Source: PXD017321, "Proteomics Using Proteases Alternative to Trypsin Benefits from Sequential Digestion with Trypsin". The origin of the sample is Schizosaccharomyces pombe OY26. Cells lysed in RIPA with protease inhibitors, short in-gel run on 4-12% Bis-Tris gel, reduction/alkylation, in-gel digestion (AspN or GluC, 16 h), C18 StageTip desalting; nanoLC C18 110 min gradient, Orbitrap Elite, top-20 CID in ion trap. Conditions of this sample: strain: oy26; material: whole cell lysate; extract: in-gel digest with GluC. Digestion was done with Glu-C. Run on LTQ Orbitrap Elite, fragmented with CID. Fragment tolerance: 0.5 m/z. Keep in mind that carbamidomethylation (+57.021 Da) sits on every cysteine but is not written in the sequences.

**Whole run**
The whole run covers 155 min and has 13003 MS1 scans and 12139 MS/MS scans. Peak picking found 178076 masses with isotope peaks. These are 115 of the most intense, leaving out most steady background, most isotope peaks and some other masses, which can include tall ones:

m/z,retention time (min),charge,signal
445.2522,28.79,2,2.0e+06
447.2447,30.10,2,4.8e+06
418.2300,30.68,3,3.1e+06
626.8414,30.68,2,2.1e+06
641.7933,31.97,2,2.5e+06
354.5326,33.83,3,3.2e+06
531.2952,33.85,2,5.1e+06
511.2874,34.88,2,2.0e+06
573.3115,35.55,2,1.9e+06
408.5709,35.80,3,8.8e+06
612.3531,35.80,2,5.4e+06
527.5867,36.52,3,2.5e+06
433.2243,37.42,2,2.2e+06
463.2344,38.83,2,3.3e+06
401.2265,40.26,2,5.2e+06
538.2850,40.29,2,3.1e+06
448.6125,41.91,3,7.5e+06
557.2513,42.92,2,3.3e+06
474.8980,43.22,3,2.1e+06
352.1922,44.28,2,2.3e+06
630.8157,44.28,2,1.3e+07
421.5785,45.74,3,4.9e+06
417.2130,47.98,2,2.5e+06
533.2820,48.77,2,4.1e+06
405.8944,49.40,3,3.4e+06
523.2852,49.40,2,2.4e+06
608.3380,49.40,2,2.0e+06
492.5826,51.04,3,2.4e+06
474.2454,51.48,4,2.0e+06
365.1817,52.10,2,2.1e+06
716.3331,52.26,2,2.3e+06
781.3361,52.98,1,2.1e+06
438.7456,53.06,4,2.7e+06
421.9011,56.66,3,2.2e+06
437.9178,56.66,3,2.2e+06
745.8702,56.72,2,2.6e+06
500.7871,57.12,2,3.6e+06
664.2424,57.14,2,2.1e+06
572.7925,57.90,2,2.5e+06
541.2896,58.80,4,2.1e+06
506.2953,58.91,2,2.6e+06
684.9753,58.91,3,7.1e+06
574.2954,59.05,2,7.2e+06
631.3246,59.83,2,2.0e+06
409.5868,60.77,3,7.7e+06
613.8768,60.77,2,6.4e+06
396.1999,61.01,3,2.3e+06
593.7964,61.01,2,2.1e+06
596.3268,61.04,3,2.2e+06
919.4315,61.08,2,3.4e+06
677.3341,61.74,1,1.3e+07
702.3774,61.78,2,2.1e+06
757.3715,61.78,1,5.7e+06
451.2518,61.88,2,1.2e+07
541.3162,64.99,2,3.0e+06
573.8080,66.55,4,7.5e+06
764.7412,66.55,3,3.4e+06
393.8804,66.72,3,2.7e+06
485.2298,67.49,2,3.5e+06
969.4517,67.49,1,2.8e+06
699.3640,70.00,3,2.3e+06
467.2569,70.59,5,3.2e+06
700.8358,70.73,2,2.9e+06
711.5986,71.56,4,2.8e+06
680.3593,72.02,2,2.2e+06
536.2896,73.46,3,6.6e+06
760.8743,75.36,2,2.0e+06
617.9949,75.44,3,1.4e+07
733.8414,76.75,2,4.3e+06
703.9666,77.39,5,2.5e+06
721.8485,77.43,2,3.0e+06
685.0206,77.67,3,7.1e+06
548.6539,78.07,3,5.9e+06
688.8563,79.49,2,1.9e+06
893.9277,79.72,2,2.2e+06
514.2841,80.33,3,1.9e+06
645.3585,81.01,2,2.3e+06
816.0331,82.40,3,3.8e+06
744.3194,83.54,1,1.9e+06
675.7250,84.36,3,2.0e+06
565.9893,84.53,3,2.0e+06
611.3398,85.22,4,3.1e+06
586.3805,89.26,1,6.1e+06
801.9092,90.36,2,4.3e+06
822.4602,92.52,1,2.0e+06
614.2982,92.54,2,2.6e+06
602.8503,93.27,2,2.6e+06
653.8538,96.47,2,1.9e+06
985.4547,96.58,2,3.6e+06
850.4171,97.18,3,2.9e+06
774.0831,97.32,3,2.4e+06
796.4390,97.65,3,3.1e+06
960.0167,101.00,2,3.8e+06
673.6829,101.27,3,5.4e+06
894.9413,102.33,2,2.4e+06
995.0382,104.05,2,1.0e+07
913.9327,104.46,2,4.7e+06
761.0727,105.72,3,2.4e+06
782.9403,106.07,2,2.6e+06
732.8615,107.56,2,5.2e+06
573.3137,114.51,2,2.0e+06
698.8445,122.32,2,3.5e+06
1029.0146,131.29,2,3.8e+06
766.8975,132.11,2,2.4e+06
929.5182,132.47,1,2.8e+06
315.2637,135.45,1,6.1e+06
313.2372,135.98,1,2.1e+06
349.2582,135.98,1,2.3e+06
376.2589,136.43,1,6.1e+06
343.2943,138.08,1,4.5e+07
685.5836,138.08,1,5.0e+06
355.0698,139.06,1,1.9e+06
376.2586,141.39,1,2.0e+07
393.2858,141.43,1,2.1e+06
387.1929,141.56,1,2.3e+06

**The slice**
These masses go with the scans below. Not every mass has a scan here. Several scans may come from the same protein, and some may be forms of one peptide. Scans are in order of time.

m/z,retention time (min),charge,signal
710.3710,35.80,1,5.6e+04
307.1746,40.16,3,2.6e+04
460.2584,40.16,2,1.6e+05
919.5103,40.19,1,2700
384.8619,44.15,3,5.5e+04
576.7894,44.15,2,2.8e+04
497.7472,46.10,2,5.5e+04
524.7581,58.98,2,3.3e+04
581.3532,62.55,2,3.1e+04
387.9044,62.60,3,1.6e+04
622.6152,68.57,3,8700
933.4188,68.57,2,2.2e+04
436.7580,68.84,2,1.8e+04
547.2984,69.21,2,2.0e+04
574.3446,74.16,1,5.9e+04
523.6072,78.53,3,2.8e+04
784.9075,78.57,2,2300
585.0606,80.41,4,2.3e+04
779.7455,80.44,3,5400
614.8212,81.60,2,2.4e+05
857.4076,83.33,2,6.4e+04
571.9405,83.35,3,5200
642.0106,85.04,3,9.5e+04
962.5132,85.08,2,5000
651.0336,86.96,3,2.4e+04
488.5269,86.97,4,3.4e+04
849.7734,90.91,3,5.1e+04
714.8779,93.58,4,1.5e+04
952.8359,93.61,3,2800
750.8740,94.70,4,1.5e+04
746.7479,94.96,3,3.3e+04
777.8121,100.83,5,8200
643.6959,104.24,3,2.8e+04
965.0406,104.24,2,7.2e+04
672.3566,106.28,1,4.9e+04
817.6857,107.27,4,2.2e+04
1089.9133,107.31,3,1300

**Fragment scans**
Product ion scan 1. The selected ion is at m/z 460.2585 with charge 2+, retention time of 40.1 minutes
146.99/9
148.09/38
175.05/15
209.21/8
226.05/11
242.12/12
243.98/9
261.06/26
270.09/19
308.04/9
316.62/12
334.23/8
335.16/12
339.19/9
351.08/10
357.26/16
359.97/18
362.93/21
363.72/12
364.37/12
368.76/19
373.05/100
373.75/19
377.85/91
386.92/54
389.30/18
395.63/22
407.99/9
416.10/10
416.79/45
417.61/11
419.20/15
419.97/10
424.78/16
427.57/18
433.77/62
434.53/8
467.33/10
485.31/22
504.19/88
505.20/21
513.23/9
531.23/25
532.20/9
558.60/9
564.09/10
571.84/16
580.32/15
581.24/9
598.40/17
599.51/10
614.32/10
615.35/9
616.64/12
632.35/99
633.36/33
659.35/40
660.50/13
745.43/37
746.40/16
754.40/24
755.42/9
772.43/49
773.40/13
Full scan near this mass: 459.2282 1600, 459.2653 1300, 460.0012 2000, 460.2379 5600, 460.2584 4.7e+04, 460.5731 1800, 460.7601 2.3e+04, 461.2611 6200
Matched peaks:
  146.99 a2
  148.09 y1
  175.05 b2
  261.06 y2
  270.09 b3-H2O
  316.62 y5^2
  386.92 b7^2
  389.30 y3
  416.79 y7^2
  504.19 y4
  505.20 y4 isotope
  513.23 b5-H2O
  531.23 b5
  532.20 b5 isotope
  614.32 y5-H2O
  632.35 y5
  633.36 y5 isotope
  659.35 b6
  660.50 b6 isotope
  745.43 y6
  746.40 y6 isotope
  754.40 b7-H2O
  772.43 b7
  773.40 b7 isotope
Best match: SSLKDKLE - 99%
From: Carbamoyl phosphate synthase arginine-specific large chain, mitochondrial (arg4, O94313)

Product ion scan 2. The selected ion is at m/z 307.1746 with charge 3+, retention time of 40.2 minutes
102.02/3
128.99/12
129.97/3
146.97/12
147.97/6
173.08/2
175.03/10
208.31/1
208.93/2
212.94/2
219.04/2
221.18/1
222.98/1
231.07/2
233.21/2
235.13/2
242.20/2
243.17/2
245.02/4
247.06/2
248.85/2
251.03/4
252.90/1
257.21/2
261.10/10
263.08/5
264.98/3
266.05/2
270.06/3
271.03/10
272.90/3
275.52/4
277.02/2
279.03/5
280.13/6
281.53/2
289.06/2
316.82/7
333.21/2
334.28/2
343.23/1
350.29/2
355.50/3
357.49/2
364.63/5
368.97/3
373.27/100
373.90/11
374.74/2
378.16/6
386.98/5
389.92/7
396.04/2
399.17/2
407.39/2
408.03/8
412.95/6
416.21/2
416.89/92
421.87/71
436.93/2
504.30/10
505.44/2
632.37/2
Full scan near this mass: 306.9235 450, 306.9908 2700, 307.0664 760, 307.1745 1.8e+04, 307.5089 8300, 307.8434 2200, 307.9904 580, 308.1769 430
The same neutral mass as scan 1, at another charge and at about the same time. Recurring here: scan 1's b2, y2, y4, y5, y5^2 and y7^2.
Matched peaks:
  146.97 a2
  175.03 b2
  261.10 y2
  316.82 y5^2
  373.27 y6^2
  408.03 y7-H2O^2 or y7-NH3^2
  416.21 b4
  416.89 y7^2
  504.30 y4
  505.44 y4 isotope
  632.37 y5
Best match: SSLKDKLE - 99%
From: Carbamoyl phosphate synthase arginine-specific large chain, mitochondrial (arg4, O94313)

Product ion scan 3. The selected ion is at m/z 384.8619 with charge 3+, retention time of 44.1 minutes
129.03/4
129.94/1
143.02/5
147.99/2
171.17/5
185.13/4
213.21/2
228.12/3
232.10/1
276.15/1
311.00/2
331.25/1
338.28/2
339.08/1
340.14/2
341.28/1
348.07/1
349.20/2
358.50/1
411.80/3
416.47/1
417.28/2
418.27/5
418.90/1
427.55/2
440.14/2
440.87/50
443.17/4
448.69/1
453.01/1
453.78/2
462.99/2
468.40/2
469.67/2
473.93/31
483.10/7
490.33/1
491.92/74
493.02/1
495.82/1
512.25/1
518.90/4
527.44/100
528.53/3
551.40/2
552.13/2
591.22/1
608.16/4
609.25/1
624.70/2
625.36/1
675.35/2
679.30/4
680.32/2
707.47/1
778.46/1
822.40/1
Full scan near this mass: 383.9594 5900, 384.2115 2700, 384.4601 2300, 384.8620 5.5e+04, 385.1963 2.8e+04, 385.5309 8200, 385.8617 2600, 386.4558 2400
Matched peaks:
  143.02 a2
  147.99 y1
  171.17 b2
  338.28 y6^2
  411.80 y7^2
  491.92 y8^2
  527.44 y9^2
  675.35 y6
Best match: VACFGKDVKE - 98%
From: Carbamoyl phosphate synthase arginine-specific large chain, mitochondrial (arg4, O94313)

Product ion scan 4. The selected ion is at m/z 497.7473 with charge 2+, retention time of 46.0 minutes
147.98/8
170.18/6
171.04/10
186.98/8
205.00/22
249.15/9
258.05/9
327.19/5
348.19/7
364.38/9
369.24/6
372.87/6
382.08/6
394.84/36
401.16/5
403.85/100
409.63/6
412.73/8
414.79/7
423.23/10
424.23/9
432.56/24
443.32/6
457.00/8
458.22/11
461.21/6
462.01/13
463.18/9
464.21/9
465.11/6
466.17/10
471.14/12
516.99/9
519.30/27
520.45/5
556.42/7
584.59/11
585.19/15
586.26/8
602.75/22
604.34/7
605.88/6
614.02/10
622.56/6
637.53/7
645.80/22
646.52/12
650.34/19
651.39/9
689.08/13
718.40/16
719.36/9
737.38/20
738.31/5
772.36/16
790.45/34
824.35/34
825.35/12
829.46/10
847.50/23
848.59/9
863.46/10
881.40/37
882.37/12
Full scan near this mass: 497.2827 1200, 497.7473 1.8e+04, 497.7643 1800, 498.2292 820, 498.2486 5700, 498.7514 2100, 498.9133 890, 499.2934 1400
Matched peaks:
  147.98 y1
  171.04 b2
  205.00 y2
  258.05 b3
  327.19 b4-H2O
  369.24 y7^2
  403.85 y8-H2O^2
  412.73 y8^2
  458.22 b5-H2O
  519.30 y5
  520.45 y5 isotope
  604.34 b6
  650.34 y6
  651.39 y6 isotope
  737.38 y7
  738.31 y7 isotope
  772.36 b8-H2O
  790.45 b8
  824.35 y8
  825.35 y8 isotope
  829.46 b9-H2O
  847.50 b9
  848.59 b9 isotope
  863.46 y9-H2O
  881.40 y9
  882.37 y9 isotope
Best match: IGSSMKSVGE - 99%
From: Carbamoyl phosphate synthase arginine-specific large chain, mitochondrial (arg4, O94313)

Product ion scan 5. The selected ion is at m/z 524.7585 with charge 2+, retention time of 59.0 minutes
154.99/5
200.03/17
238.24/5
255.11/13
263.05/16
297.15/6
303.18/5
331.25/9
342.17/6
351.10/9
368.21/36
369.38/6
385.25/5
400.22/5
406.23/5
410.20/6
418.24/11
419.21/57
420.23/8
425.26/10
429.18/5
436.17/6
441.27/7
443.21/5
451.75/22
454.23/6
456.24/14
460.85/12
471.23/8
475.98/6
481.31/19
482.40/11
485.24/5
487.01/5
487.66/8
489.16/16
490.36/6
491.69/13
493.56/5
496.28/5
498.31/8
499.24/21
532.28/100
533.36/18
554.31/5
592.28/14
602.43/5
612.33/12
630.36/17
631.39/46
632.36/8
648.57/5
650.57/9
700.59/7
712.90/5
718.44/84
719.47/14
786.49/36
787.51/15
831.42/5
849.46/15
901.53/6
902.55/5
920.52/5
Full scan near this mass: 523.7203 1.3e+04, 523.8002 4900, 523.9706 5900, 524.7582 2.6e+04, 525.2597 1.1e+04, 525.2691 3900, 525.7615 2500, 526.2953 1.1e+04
Matched peaks:
  200.03 b3
  263.05 y2
  303.18 a4
  331.25 b4
  400.22 b5-H2O
  418.24 b5
  419.21 y3
  420.23 y3 isotope
  425.26 y7^2
  460.85 y8^2
  496.28 y9^2
  499.24 b6-H2O
  532.28 y4
  533.36 y4 isotope
  612.33 b7-H2O
  630.36 b7
  631.39 y5
  632.36 y5 isotope
  718.44 y6
  719.47 y6 isotope
  786.49 b8
  787.51 b8 isotope
  831.42 y7-H2O
  849.46 y7
  901.53 b9
  920.52 y8
Best match: GAAMSVIRDE - 99%
From: Carbamoyl phosphate synthase arginine-specific large chain, mitochondrial (arg4, O94313)

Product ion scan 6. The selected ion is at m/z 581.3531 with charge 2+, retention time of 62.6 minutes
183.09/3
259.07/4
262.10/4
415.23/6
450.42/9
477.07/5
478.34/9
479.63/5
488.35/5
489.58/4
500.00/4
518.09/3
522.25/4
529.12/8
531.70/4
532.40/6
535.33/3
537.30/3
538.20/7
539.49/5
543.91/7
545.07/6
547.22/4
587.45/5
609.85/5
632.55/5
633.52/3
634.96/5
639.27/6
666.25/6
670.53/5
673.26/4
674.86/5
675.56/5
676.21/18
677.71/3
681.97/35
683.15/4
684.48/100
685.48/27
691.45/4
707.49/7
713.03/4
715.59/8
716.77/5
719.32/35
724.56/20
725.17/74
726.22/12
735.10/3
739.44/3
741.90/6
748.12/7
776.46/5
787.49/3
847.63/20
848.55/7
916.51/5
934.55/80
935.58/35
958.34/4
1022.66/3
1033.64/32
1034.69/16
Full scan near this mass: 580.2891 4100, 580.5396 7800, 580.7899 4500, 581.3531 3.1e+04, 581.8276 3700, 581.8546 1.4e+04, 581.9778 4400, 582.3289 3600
Matched peaks:
  262.10 y2
  450.42 a4
  478.34 b4
  488.35 y4
  587.45 y5
  684.48 y6
  685.48 y6 isotope
  787.49 b7
  847.63 y7
  848.55 y7 isotope
  916.51 y8-H2O
  934.55 y8
  935.58 y8 isotope
  1033.64 y9
  1034.69 y9 isotope
Best match: KVSYPVIIRS - 99%
From: Carbamoyl phosphate synthase arginine-specific large chain, mitochondrial (arg4, O94313)

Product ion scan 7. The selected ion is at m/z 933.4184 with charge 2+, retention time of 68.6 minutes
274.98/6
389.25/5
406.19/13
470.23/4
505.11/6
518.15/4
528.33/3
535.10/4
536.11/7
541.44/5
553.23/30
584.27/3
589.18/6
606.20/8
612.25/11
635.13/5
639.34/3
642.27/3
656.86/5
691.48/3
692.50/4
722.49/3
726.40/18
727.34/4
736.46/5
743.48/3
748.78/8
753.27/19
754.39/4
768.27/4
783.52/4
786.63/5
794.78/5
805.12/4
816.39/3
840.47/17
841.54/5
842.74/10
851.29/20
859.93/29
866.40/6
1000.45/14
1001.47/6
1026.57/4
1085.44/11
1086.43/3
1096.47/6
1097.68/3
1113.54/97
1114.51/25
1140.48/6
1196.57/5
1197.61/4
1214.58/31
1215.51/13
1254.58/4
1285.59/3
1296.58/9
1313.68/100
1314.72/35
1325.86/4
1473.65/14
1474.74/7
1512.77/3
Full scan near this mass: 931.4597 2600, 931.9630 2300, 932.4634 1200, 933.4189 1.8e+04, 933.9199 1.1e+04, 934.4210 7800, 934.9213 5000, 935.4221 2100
Matched peaks:
  470.23 b4
  535.10 y4-H2O
  536.11 y4-NH3
  541.44 b5
  553.23 y4
  584.27 a6
  612.25 b6
  635.13 y5-NH3
  726.40 b7
  727.34 b7 isotope
  753.27 y6
  754.39 y6 isotope
  840.47 b8
  841.54 b8 isotope
  859.93 b15^2
  866.40 y7
  1000.45 b9
  1001.47 b9 isotope
  1096.47 b10-NH3
  1113.54 b10
  1114.51 b10 isotope
  1140.48 y9
  1196.57 b11-H2O
  1214.58 b11
  1215.51 b11 isotope
  1254.58 y10
  1296.58 b12-NH3
  1313.68 b12
  1314.72 b12 isotope
  1473.65 b13
  1474.74 b13 isotope
Best match: VVRDAANNCITVCNME - 99%
From: Carbamoyl phosphate synthase arginine-specific large chain, mitochondrial (arg4, O94313)

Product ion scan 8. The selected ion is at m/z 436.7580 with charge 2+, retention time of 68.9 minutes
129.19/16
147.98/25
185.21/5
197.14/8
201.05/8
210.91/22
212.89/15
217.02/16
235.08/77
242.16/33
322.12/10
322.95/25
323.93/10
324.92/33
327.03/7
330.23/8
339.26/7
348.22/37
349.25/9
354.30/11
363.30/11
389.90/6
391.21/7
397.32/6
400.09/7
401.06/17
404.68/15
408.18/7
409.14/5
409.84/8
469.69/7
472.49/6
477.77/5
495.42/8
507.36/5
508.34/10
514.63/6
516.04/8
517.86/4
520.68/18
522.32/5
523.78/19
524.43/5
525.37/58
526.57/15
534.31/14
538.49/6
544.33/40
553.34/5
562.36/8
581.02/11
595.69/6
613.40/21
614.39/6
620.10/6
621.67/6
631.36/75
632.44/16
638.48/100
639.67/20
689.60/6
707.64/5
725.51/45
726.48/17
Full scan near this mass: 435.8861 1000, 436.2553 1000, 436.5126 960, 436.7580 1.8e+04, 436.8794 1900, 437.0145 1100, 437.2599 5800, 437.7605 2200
Matched peaks:
  147.98 y1
  235.08 y2
  242.16 b2
  330.23 y3-H2O
  339.26 b3
  348.22 y3
  363.30 b7^2
  507.36 b5-H2O
  508.34 b5-NH3
  525.37 b5
  534.31 y5
  631.36 y6
  632.44 y6 isotope
  638.48 b6
  639.67 b6 isotope
  725.51 b7
Best match: KLPSVLSE - 99%
From: Carbamoyl phosphate synthase arginine-specific large chain, mitochondrial (arg4, O94313)

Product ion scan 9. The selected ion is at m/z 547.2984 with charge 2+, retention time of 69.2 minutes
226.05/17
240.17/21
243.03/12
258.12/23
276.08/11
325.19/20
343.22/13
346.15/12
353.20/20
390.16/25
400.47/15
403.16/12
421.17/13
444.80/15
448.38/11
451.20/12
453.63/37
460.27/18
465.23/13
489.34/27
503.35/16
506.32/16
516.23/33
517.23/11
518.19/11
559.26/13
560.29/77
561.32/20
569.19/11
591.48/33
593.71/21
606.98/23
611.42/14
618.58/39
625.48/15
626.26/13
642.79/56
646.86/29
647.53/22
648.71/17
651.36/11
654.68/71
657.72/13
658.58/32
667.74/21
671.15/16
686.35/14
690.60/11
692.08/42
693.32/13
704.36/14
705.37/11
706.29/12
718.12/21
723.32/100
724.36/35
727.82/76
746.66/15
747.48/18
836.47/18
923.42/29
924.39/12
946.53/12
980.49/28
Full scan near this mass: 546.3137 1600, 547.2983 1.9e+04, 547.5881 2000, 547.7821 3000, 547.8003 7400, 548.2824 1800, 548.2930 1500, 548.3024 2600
Matched peaks:
  240.17 b3-H2O
  258.12 b3
  276.08 y2
  343.22 a4
  353.20 b4-H2O
  390.16 y3
  503.35 y4
  516.23 b5-H2O
  517.23 b5-H2O isotope
  560.29 y5
  561.32 y5 isotope
  686.35 b7-H2O
  704.36 b7
  706.29 y6-NH3
  723.32 y6
  724.36 y6 isotope
  836.47 y7
  923.42 y8
  924.39 y8 isotope
  946.53 b9
  980.49 y9
Best match: IGSLYGLNKE - 99%
From: Carbamoyl phosphate synthase arginine-specific large chain, mitochondrial (arg4, O94313)

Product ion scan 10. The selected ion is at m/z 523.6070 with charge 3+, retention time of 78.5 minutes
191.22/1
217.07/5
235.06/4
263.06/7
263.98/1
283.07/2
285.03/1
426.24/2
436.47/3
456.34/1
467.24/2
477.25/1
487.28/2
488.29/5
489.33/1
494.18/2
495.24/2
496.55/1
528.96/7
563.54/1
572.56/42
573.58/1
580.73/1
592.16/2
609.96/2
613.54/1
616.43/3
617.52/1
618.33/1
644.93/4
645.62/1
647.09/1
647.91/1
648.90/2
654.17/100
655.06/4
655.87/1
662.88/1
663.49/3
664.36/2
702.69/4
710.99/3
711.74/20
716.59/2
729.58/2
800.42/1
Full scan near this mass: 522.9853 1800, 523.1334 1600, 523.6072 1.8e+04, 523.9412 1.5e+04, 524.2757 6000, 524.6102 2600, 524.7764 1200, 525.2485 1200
Matched peaks:
  235.06 a2
  263.06 b2
  488.29 y4
  489.33 y4 isotope
  495.24 b4-H2O
  528.96 y10^2
  572.56 y11^2
  616.43 y5
  617.52 y5 isotope
  644.93 y12-H2O^2
  654.17 y12^2
  711.74 y13^2 or b13^2
Best match: FDYSGAQAIKALRE - 99%
From: Carbamoyl phosphate synthase arginine-specific large chain, mitochondrial (arg4, O94313)

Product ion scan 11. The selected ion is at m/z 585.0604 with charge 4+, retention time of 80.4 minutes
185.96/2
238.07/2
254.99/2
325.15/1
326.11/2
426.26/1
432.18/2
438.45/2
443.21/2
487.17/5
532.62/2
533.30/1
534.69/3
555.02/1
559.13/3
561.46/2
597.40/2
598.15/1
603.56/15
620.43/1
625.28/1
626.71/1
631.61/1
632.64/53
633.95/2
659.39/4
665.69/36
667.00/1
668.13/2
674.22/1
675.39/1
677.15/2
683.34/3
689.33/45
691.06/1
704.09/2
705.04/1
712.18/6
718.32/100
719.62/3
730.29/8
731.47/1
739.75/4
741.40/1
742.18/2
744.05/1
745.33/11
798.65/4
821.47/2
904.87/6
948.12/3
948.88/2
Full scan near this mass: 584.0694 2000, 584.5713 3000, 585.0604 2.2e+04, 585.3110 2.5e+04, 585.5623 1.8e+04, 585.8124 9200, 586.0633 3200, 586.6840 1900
Matched peaks:
  185.96 b2
  254.99 b3-H2O
  432.18 y4
  487.17 y13^3
  532.62 y14^3
  603.56 y16^3
  632.64 y17^3
  665.69 y18^3
  689.33 y19^3
  718.32 y20^3
  730.29 y13^2
  742.18 b8
  798.65 y14^2
  821.47 y7
  948.12 y17^2
Best match: NASAVSPDHPVVITKFIEGARE - 99%
From: Carbamoyl phosphate synthase arginine-specific large chain, mitochondrial (arg4, O94313)

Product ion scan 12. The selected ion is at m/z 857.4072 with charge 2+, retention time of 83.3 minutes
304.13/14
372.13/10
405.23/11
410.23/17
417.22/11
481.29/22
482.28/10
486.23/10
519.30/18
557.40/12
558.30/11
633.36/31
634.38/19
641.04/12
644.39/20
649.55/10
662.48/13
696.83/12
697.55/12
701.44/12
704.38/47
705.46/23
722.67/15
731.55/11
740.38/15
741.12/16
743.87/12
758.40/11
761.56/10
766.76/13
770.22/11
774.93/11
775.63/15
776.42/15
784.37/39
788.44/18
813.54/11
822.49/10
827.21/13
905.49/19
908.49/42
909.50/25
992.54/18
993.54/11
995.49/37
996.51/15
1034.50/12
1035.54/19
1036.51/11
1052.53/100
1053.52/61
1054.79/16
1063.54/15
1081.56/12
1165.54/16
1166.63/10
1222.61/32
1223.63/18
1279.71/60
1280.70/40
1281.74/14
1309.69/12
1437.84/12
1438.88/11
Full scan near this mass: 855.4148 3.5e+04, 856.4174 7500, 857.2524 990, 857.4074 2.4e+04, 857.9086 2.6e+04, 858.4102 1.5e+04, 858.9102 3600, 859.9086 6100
Matched peaks:
  304.13 b3-H2O
  405.23 y3
  417.22 b4-H2O
  519.30 y4
  633.36 y5
  644.39 b7-H2O
  662.48 b7
  701.44 b8-H2O
  704.38 y6
  705.46 y6 isotope
  740.38 y15^2
  788.44 b9-H2O
  908.49 y8
  909.50 y8 isotope
  992.54 b11-H2O
  993.54 b11-H2O isotope
  995.49 y9
  996.51 y9 isotope
  1034.50 y10-H2O
  1052.53 y10
  1053.52 y10 isotope
  1063.54 b12-H2O
  1081.56 b12
  1165.54 y11
  1166.63 y11 isotope
  1222.61 y12
  1223.63 y12 isotope
  1279.71 y13
  1280.70 y13 isotope
  1309.69 b14
  1437.84 b15
  1438.88 b15 isotope
Best match: AYSLGGLGSGFANNKEE - 99%
From: Carbamoyl phosphate synthase arginine-specific large chain, mitochondrial (arg4, O94313)

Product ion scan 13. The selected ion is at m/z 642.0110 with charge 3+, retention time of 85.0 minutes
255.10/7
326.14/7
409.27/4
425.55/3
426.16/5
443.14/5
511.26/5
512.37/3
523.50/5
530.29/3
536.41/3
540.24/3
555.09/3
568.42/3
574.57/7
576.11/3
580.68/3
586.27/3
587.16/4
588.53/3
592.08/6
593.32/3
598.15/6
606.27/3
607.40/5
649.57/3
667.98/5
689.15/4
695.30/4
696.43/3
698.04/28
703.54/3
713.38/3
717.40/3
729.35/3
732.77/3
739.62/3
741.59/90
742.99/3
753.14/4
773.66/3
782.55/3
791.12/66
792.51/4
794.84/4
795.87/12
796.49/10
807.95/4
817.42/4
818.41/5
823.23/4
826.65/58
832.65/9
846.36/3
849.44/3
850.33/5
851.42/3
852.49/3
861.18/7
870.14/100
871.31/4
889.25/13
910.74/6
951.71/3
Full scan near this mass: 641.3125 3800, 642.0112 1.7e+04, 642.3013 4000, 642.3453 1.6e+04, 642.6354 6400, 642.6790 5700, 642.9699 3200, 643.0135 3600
Matched peaks:
  443.14 b5
  530.29 b6
  536.41 y4
  698.04 y12^2
  741.59 y13^2
  791.12 y14^2
  826.65 y15^2
  832.65 b16^2
  849.44 y7
  870.14 y16^2
  889.25 b17^2
Best match: NASAVSPDHPVVITKFIE - 99%
From: Carbamoyl phosphate synthase arginine-specific large chain, mitochondrial (arg4, O94313)

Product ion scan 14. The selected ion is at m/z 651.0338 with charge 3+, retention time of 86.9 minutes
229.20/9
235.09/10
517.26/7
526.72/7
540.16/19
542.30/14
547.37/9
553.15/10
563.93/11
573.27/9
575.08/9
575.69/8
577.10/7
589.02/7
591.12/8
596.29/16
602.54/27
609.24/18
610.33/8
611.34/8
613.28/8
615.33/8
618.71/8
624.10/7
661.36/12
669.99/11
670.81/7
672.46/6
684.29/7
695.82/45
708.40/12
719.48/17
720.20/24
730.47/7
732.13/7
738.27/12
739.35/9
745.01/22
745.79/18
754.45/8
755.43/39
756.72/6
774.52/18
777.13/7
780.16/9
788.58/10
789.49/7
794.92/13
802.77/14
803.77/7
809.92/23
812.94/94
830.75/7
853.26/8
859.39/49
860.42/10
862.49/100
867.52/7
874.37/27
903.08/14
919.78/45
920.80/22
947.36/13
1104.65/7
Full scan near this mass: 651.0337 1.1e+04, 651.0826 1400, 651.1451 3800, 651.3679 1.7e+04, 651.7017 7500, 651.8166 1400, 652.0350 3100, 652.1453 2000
Matched peaks:
  229.20 b2
  235.09 y2
  526.72 y10^2
  540.16 b16^3
  542.30 y5
  573.27 b17^3
  575.08 y17^3
  613.28 b6
  669.99 y13^2
  684.29 b7
  719.48 y14^2
  754.45 y7
  755.43 y15^2
  809.92 b16^2
  812.94 y16^2
  859.39 b17^2
  862.49 y17^2
  867.52 y8
  919.78 y18^2
Best match: LDVDAVASKGKLLVHAVSE - 99%
From: Carbamoyl phosphate synthase arginine-specific large chain, mitochondrial (arg4, O94313)

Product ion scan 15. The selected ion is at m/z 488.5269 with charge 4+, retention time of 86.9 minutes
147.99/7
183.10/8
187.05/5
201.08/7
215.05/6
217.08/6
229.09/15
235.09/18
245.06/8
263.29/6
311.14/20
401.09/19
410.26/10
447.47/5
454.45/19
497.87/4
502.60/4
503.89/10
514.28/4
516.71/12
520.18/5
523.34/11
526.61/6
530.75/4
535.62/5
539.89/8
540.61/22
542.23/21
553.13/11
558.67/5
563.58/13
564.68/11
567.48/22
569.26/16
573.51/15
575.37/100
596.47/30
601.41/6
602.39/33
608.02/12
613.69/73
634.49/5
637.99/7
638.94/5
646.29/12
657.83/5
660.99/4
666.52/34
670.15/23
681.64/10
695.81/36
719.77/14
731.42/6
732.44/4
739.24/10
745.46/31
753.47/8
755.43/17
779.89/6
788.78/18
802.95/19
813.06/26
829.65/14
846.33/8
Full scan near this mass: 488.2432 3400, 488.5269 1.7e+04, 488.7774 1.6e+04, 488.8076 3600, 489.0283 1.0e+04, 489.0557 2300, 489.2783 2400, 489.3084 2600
The same neutral mass as scan 14, at another charge and at about the same time. The peaks in common include scan 14's b2, y2, y5, y13^2, y14^2, y15^2 and y17^3.
Matched peaks:
  147.99 y1
  201.08 a2
  217.08 y2-H2O
  229.09 b2
  235.09 y2
  503.89 y15^3
  514.28 b5
  542.23 y5
  575.37 y17^3
  602.39 b18^3
  613.69 y18^3
  634.49 y12^2
  670.15 y13^2
  719.77 y14^2
  755.43 y15^2
Best match: LDVDAVASKGKLLVHAVSE - 99%
From: Carbamoyl phosphate synthase arginine-specific large chain, mitochondrial (arg4, O94313)

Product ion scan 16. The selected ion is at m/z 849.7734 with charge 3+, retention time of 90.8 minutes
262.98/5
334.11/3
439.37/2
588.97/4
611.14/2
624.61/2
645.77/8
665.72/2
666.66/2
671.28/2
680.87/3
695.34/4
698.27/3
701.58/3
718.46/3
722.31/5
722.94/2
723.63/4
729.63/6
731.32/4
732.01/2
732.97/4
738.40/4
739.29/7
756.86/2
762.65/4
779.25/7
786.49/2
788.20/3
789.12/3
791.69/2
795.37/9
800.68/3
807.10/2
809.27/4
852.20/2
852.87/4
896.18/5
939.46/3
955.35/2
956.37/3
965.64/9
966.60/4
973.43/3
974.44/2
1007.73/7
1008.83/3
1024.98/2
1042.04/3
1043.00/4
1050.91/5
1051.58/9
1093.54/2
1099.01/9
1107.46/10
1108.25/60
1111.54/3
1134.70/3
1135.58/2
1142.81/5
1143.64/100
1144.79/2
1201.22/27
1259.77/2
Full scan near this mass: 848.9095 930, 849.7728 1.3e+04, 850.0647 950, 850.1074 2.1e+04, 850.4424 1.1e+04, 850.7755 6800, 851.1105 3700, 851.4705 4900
Matched peaks:
  262.98 y2
  334.11 y3
  671.28 y6
  680.87 b13^2
  738.40 b7
  788.20 b15^2
  852.20 b16^2
  956.37 y9-NH3
  965.64 b9
  966.60 b9 isotope
  973.43 y9
  974.44 y9 isotope
  1007.73 b19^2
  1099.01 b21-H2O^2 or b21-NH3^2
  1107.46 b21^2
Best match: SSVHTILINPNIATIQSSHSLADE - 99%
From: Carbamoyl phosphate synthase arginine-specific large chain, mitochondrial (arg4, O94313)

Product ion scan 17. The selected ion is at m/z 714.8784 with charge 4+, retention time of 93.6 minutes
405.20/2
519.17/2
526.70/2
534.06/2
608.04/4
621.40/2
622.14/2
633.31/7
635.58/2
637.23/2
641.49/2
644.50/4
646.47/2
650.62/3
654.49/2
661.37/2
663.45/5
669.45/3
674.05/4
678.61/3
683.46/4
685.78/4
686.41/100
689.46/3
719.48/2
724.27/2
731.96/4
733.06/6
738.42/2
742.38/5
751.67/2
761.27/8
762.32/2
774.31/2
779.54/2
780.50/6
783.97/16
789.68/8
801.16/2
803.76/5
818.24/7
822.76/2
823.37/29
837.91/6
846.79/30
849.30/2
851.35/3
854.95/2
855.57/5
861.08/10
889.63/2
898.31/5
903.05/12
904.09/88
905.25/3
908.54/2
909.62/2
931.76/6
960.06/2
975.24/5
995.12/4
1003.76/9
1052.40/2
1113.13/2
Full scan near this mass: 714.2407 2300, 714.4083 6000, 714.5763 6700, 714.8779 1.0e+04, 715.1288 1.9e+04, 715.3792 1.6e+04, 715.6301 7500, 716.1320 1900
Against scan 12, this peptide measures about 1142.68 Da heavier. Shared peaks include scan 12's y3, y5 and y8.
Matched peaks:
  405.20 y3
  633.31 y5
  686.41 y6-H2O
  733.06 b13^2
  789.68 b14^2
  846.79 b16^2
  851.35 y7
  861.08 b25^3
  903.05 b17^2
  904.09 b26^3
  908.54 y8
  975.24 b19^2
  1003.76 b20^2
Best match: KVSYPVIIRSAYSLGGLGSGFANNKEE - 99%
From: Carbamoyl phosphate synthase arginine-specific large chain, mitochondrial (arg4, O94313)

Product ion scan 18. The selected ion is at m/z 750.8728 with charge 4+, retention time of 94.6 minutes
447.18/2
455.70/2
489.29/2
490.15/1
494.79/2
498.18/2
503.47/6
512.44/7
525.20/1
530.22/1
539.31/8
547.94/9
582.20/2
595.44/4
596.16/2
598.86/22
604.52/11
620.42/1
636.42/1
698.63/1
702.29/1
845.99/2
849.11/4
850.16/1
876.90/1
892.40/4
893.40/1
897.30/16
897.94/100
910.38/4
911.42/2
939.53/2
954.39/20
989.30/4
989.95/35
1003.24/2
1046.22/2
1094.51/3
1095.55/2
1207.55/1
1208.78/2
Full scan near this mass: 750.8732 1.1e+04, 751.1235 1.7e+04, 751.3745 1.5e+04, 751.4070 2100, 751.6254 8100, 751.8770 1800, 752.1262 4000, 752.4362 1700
Matched peaks:
  512.44 b11^2
  547.94 b12^2
  598.86 y15^3
  604.52 b13^2
  849.11 y14^2
  892.40 b10-H2O
  893.40 b10-H2O isotope
  897.94 y15^2
  910.38 b10
  911.42 b10 isotope
  954.39 y16^2
  989.95 y17^2
  1046.22 y18^2
  1094.51 b12
  1095.55 b12 isotope
Best match: NAGVHSGDATIALPPYSLSEDILSRCKE - 60%; else something unlisted - 40%
From: Carbamoyl phosphate synthase arginine-specific large chain, mitochondrial (arg4, O94313), if the peptide is right

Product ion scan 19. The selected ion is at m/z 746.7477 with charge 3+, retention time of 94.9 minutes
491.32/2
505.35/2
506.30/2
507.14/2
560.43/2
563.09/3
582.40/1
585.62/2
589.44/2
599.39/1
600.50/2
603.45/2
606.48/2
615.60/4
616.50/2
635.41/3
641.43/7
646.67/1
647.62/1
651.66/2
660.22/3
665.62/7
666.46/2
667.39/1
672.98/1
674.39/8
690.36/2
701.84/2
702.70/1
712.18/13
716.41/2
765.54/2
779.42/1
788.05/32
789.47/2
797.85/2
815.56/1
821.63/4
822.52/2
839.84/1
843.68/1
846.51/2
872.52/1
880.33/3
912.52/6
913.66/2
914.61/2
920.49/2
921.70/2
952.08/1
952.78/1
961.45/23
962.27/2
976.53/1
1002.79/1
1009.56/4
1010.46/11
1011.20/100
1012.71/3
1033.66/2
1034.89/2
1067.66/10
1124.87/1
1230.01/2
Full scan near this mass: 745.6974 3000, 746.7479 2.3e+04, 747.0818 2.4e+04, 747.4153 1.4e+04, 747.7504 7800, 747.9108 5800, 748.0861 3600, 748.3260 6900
Matched peaks:
  615.60 y11^2
  660.22 b13^2
  674.39 b19^3
  690.36 b7
  712.18 b20^3
  821.63 y7
  822.52 y7 isotope
  920.49 y8
  961.45 b18^2
  1009.56 b10
  1010.46 b19^2
Best match: ASKFANAVGYPVLVRPSYVLS - 99%
From: Carbamoyl phosphate synthase arginine-specific large chain, mitochondrial (arg4, O94313)

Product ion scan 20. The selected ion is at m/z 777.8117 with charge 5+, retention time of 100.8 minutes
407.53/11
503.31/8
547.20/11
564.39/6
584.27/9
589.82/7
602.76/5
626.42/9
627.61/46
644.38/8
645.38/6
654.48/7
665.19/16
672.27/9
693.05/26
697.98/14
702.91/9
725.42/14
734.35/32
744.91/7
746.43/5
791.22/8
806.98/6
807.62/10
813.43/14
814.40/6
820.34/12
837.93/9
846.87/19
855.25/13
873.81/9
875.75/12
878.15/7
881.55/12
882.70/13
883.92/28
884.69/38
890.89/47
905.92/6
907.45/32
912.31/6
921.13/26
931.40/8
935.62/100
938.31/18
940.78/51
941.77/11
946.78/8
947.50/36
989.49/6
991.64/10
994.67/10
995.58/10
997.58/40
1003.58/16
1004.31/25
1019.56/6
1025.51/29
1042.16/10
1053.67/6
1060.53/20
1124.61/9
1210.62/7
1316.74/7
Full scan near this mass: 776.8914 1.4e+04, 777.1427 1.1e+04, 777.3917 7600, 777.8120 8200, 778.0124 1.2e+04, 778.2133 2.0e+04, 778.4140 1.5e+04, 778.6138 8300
Matched peaks:
  407.53 y7^2
  584.27 y5-NH3
  665.19 b17^3
  702.91 b18^3
  734.35 b6
  813.43 y7
  814.40 y7 isotope
  883.92 b15^2
  890.89 y16^2
  940.78 b16^2
  947.50 y17^2
  994.67 y18-H2O^2
  1003.58 y18^2
  1053.67 b18^2
  1060.53 y19^2
  1210.62 b21^2
Best match: KVCKAFQITGPYNMQIILAQNPDKPDTPDLKVIE - 90%
From: Carbamoyl phosphate synthase arginine-specific large chain, mitochondrial (arg4, O94313)

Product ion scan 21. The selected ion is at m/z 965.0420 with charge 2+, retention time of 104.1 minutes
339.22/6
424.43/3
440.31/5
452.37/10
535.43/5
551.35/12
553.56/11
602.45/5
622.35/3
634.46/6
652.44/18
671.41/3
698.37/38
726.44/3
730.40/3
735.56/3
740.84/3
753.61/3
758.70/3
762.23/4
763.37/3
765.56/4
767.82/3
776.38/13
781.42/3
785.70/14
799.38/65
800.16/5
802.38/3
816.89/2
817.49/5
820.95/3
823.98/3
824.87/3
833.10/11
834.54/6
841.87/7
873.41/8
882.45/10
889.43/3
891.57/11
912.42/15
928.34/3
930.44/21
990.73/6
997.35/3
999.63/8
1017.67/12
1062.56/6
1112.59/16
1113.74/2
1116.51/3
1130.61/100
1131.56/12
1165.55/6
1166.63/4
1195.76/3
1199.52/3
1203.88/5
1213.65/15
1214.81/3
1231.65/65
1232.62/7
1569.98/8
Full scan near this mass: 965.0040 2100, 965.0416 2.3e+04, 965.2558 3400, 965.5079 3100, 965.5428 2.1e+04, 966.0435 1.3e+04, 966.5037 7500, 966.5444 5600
Matched peaks:
  698.37 y6
  730.40 b7
  735.56 y14^2
  776.38 b15-H2O^2
  781.42 y7-H2O
  785.70 b15^2
  799.38 y7 or b8-H2O
  817.49 b8
  833.10 b16-H2O^2
  882.45 b17-H2O^2
  891.57 b17^2
  912.42 y8
  930.44 b9
  999.63 y9
  1017.67 b10
  1112.59 y10
  1113.74 y10 isotope
  1130.61 b11
  1131.56 b11 isotope
  1213.65 b12-H2O
  1214.81 b12-H2O isotope
  1231.65 b12
  1232.62 b12 isotope
  1569.98 b15
Best match: LQSMAAKSLSLTPQILVE - 99%
From: Carbamoyl phosphate synthase arginine-specific large chain, mitochondrial (arg4, O94313)

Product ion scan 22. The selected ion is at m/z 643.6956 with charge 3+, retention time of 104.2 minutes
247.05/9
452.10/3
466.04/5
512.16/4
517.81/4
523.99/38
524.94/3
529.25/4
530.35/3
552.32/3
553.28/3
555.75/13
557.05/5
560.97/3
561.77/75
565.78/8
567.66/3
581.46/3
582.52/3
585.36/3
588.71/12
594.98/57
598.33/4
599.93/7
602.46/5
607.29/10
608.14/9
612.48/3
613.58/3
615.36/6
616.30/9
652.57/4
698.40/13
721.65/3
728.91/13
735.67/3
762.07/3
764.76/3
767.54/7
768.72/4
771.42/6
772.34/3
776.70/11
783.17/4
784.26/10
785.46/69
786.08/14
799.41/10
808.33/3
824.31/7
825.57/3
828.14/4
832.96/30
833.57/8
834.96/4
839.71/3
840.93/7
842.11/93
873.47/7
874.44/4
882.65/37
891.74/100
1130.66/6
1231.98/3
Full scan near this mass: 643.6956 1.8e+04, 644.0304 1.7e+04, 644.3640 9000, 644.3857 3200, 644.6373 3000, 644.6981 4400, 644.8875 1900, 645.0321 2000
Same neutral mass as scan 21, at another charge and at about the same time. Recurring here: that scan's b11, b15^2, b17^2, y6 and y14^2.
Matched peaks:
  247.05 y2
  565.78 b11^2
  602.46 b6
  607.29 b12-H2O^2
  616.30 b12^2
  698.40 y6
  728.91 b14^2
  735.67 y14^2
  785.46 b15^2
  799.41 y7
  832.96 b16-H2O^2
  842.11 b16^2
  882.65 b17-H2O^2
  891.74 b17^2
  1130.66 b11
Best match: LQSMAAKSLSLTPQILVE - 99%
From: Carbamoyl phosphate synthase arginine-specific large chain, mitochondrial (arg4, O94313)

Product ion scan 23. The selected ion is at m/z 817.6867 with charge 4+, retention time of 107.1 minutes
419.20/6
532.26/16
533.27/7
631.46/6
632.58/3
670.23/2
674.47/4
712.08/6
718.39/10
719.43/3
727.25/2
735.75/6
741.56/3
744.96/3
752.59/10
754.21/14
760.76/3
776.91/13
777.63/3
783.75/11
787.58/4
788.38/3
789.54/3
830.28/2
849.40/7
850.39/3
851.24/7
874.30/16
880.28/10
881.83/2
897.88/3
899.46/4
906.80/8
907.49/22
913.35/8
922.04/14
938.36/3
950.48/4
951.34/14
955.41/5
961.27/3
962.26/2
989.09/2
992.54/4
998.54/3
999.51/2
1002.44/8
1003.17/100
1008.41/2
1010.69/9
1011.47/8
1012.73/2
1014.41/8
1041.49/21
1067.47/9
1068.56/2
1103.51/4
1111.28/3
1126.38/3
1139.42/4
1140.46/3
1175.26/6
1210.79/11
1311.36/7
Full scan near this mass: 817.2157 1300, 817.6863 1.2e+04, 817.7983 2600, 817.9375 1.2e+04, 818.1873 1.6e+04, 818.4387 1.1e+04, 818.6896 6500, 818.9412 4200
Relative to scan 5, this peptide measures about 2219.22 Da heavier. The peaks in common include scan 5's y3, y4, y5, y6 and y7.
Matched peaks:
  419.20 y3
  532.26 y4
  533.27 y4 isotope
  631.46 y5
  632.58 y5 isotope
  718.39 y6
  719.43 y6 isotope
  783.75 b23^3
  787.58 b15^2
  789.54 b8
  849.40 y7
  850.39 y7 isotope
  922.04 y26^3
  992.54 b10-NH3
  1010.69 b19^2
  1067.47 b20^2
Best match: ASKFANAVGYPVLVRPSYVLSGAAMSVIRDE - 99%
From: Carbamoyl phosphate synthase arginine-specific large chain, mitochondrial (arg4, O94313)

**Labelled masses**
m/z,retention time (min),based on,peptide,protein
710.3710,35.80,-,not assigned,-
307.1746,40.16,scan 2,SSLKDKLE,arg4
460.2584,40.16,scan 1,SSLKDKLE,arg4
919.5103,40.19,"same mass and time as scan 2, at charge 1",SSLKDKLE,arg4
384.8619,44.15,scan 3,VACFGKDVKE,arg4
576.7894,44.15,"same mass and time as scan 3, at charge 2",VACFGKDVKE,arg4
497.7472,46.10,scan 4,IGSSMKSVGE,arg4
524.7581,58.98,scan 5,GAAMSVIRDE,arg4
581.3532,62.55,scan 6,KVSYPVIIRS,arg4
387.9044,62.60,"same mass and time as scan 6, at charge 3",KVSYPVIIRS,arg4
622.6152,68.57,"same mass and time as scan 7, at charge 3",VVRDAANNCITVCNME,arg4
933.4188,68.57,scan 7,VVRDAANNCITVCNME,arg4
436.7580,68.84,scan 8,KLPSVLSE,arg4
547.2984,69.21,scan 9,IGSLYGLNKE,arg4
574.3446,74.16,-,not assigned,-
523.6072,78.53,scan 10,FDYSGAQAIKALRE,arg4
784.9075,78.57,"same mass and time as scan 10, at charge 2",FDYSGAQAIKALRE,arg4
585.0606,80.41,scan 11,NASAVSPDHPVVITKFIEGARE,arg4
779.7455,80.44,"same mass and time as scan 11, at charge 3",NASAVSPDHPVVITKFIEGARE,arg4
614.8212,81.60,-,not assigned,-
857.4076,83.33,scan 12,AYSLGGLGSGFANNKEE,arg4
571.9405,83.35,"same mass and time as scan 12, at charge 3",AYSLGGLGSGFANNKEE,arg4
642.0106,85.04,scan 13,NASAVSPDHPVVITKFIE,arg4
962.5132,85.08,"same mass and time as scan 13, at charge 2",NASAVSPDHPVVITKFIE,arg4
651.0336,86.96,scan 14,LDVDAVASKGKLLVHAVSE,arg4
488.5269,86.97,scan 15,LDVDAVASKGKLLVHAVSE,arg4
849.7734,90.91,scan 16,SSVHTILINPNIATIQSSHSLADE,arg4
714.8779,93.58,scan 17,KVSYPVIIRSAYSLGGLGSGFANNKEE,arg4
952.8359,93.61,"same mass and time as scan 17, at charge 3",KVSYPVIIRSAYSLGGLGSGFANNKEE,arg4
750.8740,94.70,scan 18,NAGVHSGDATIALPPYSLSEDILSRCKE (uncertain),"arg4, if the peptide is right"
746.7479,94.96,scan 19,ASKFANAVGYPVLVRPSYVLS,arg4
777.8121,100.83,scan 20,KVCKAFQITGPYNMQIILAQNPDKPDTPDLKVIE,arg4
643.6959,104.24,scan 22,LQSMAAKSLSLTPQILVE,arg4
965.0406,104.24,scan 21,LQSMAAKSLSLTPQILVE,arg4
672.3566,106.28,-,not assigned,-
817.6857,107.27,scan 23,ASKFANAVGYPVLVRPSYVLSGAAMSVIRDE,arg4
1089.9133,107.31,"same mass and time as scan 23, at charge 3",ASKFANAVGYPVLVRPSYVLSGAAMSVIRDE,arg4

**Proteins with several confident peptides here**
- Scans 1, 2, 3, 4, 5, 6, 7, 8, 9, 10, 11, 12, 13, 14, 15, 16, 17, 19, 20, 21, 22 and 23: 19 peptides of Carbamoyl phosphate synthase arginine-specific large chain, mitochondrial (arg4, O94313). These scans cover residues 105-142, 240-284, 297-312, 449-458, 548-557, 770-849, 884-917, 993-1002 and 1133-1140 of its 1160 residues. Scan 18 may belong here too.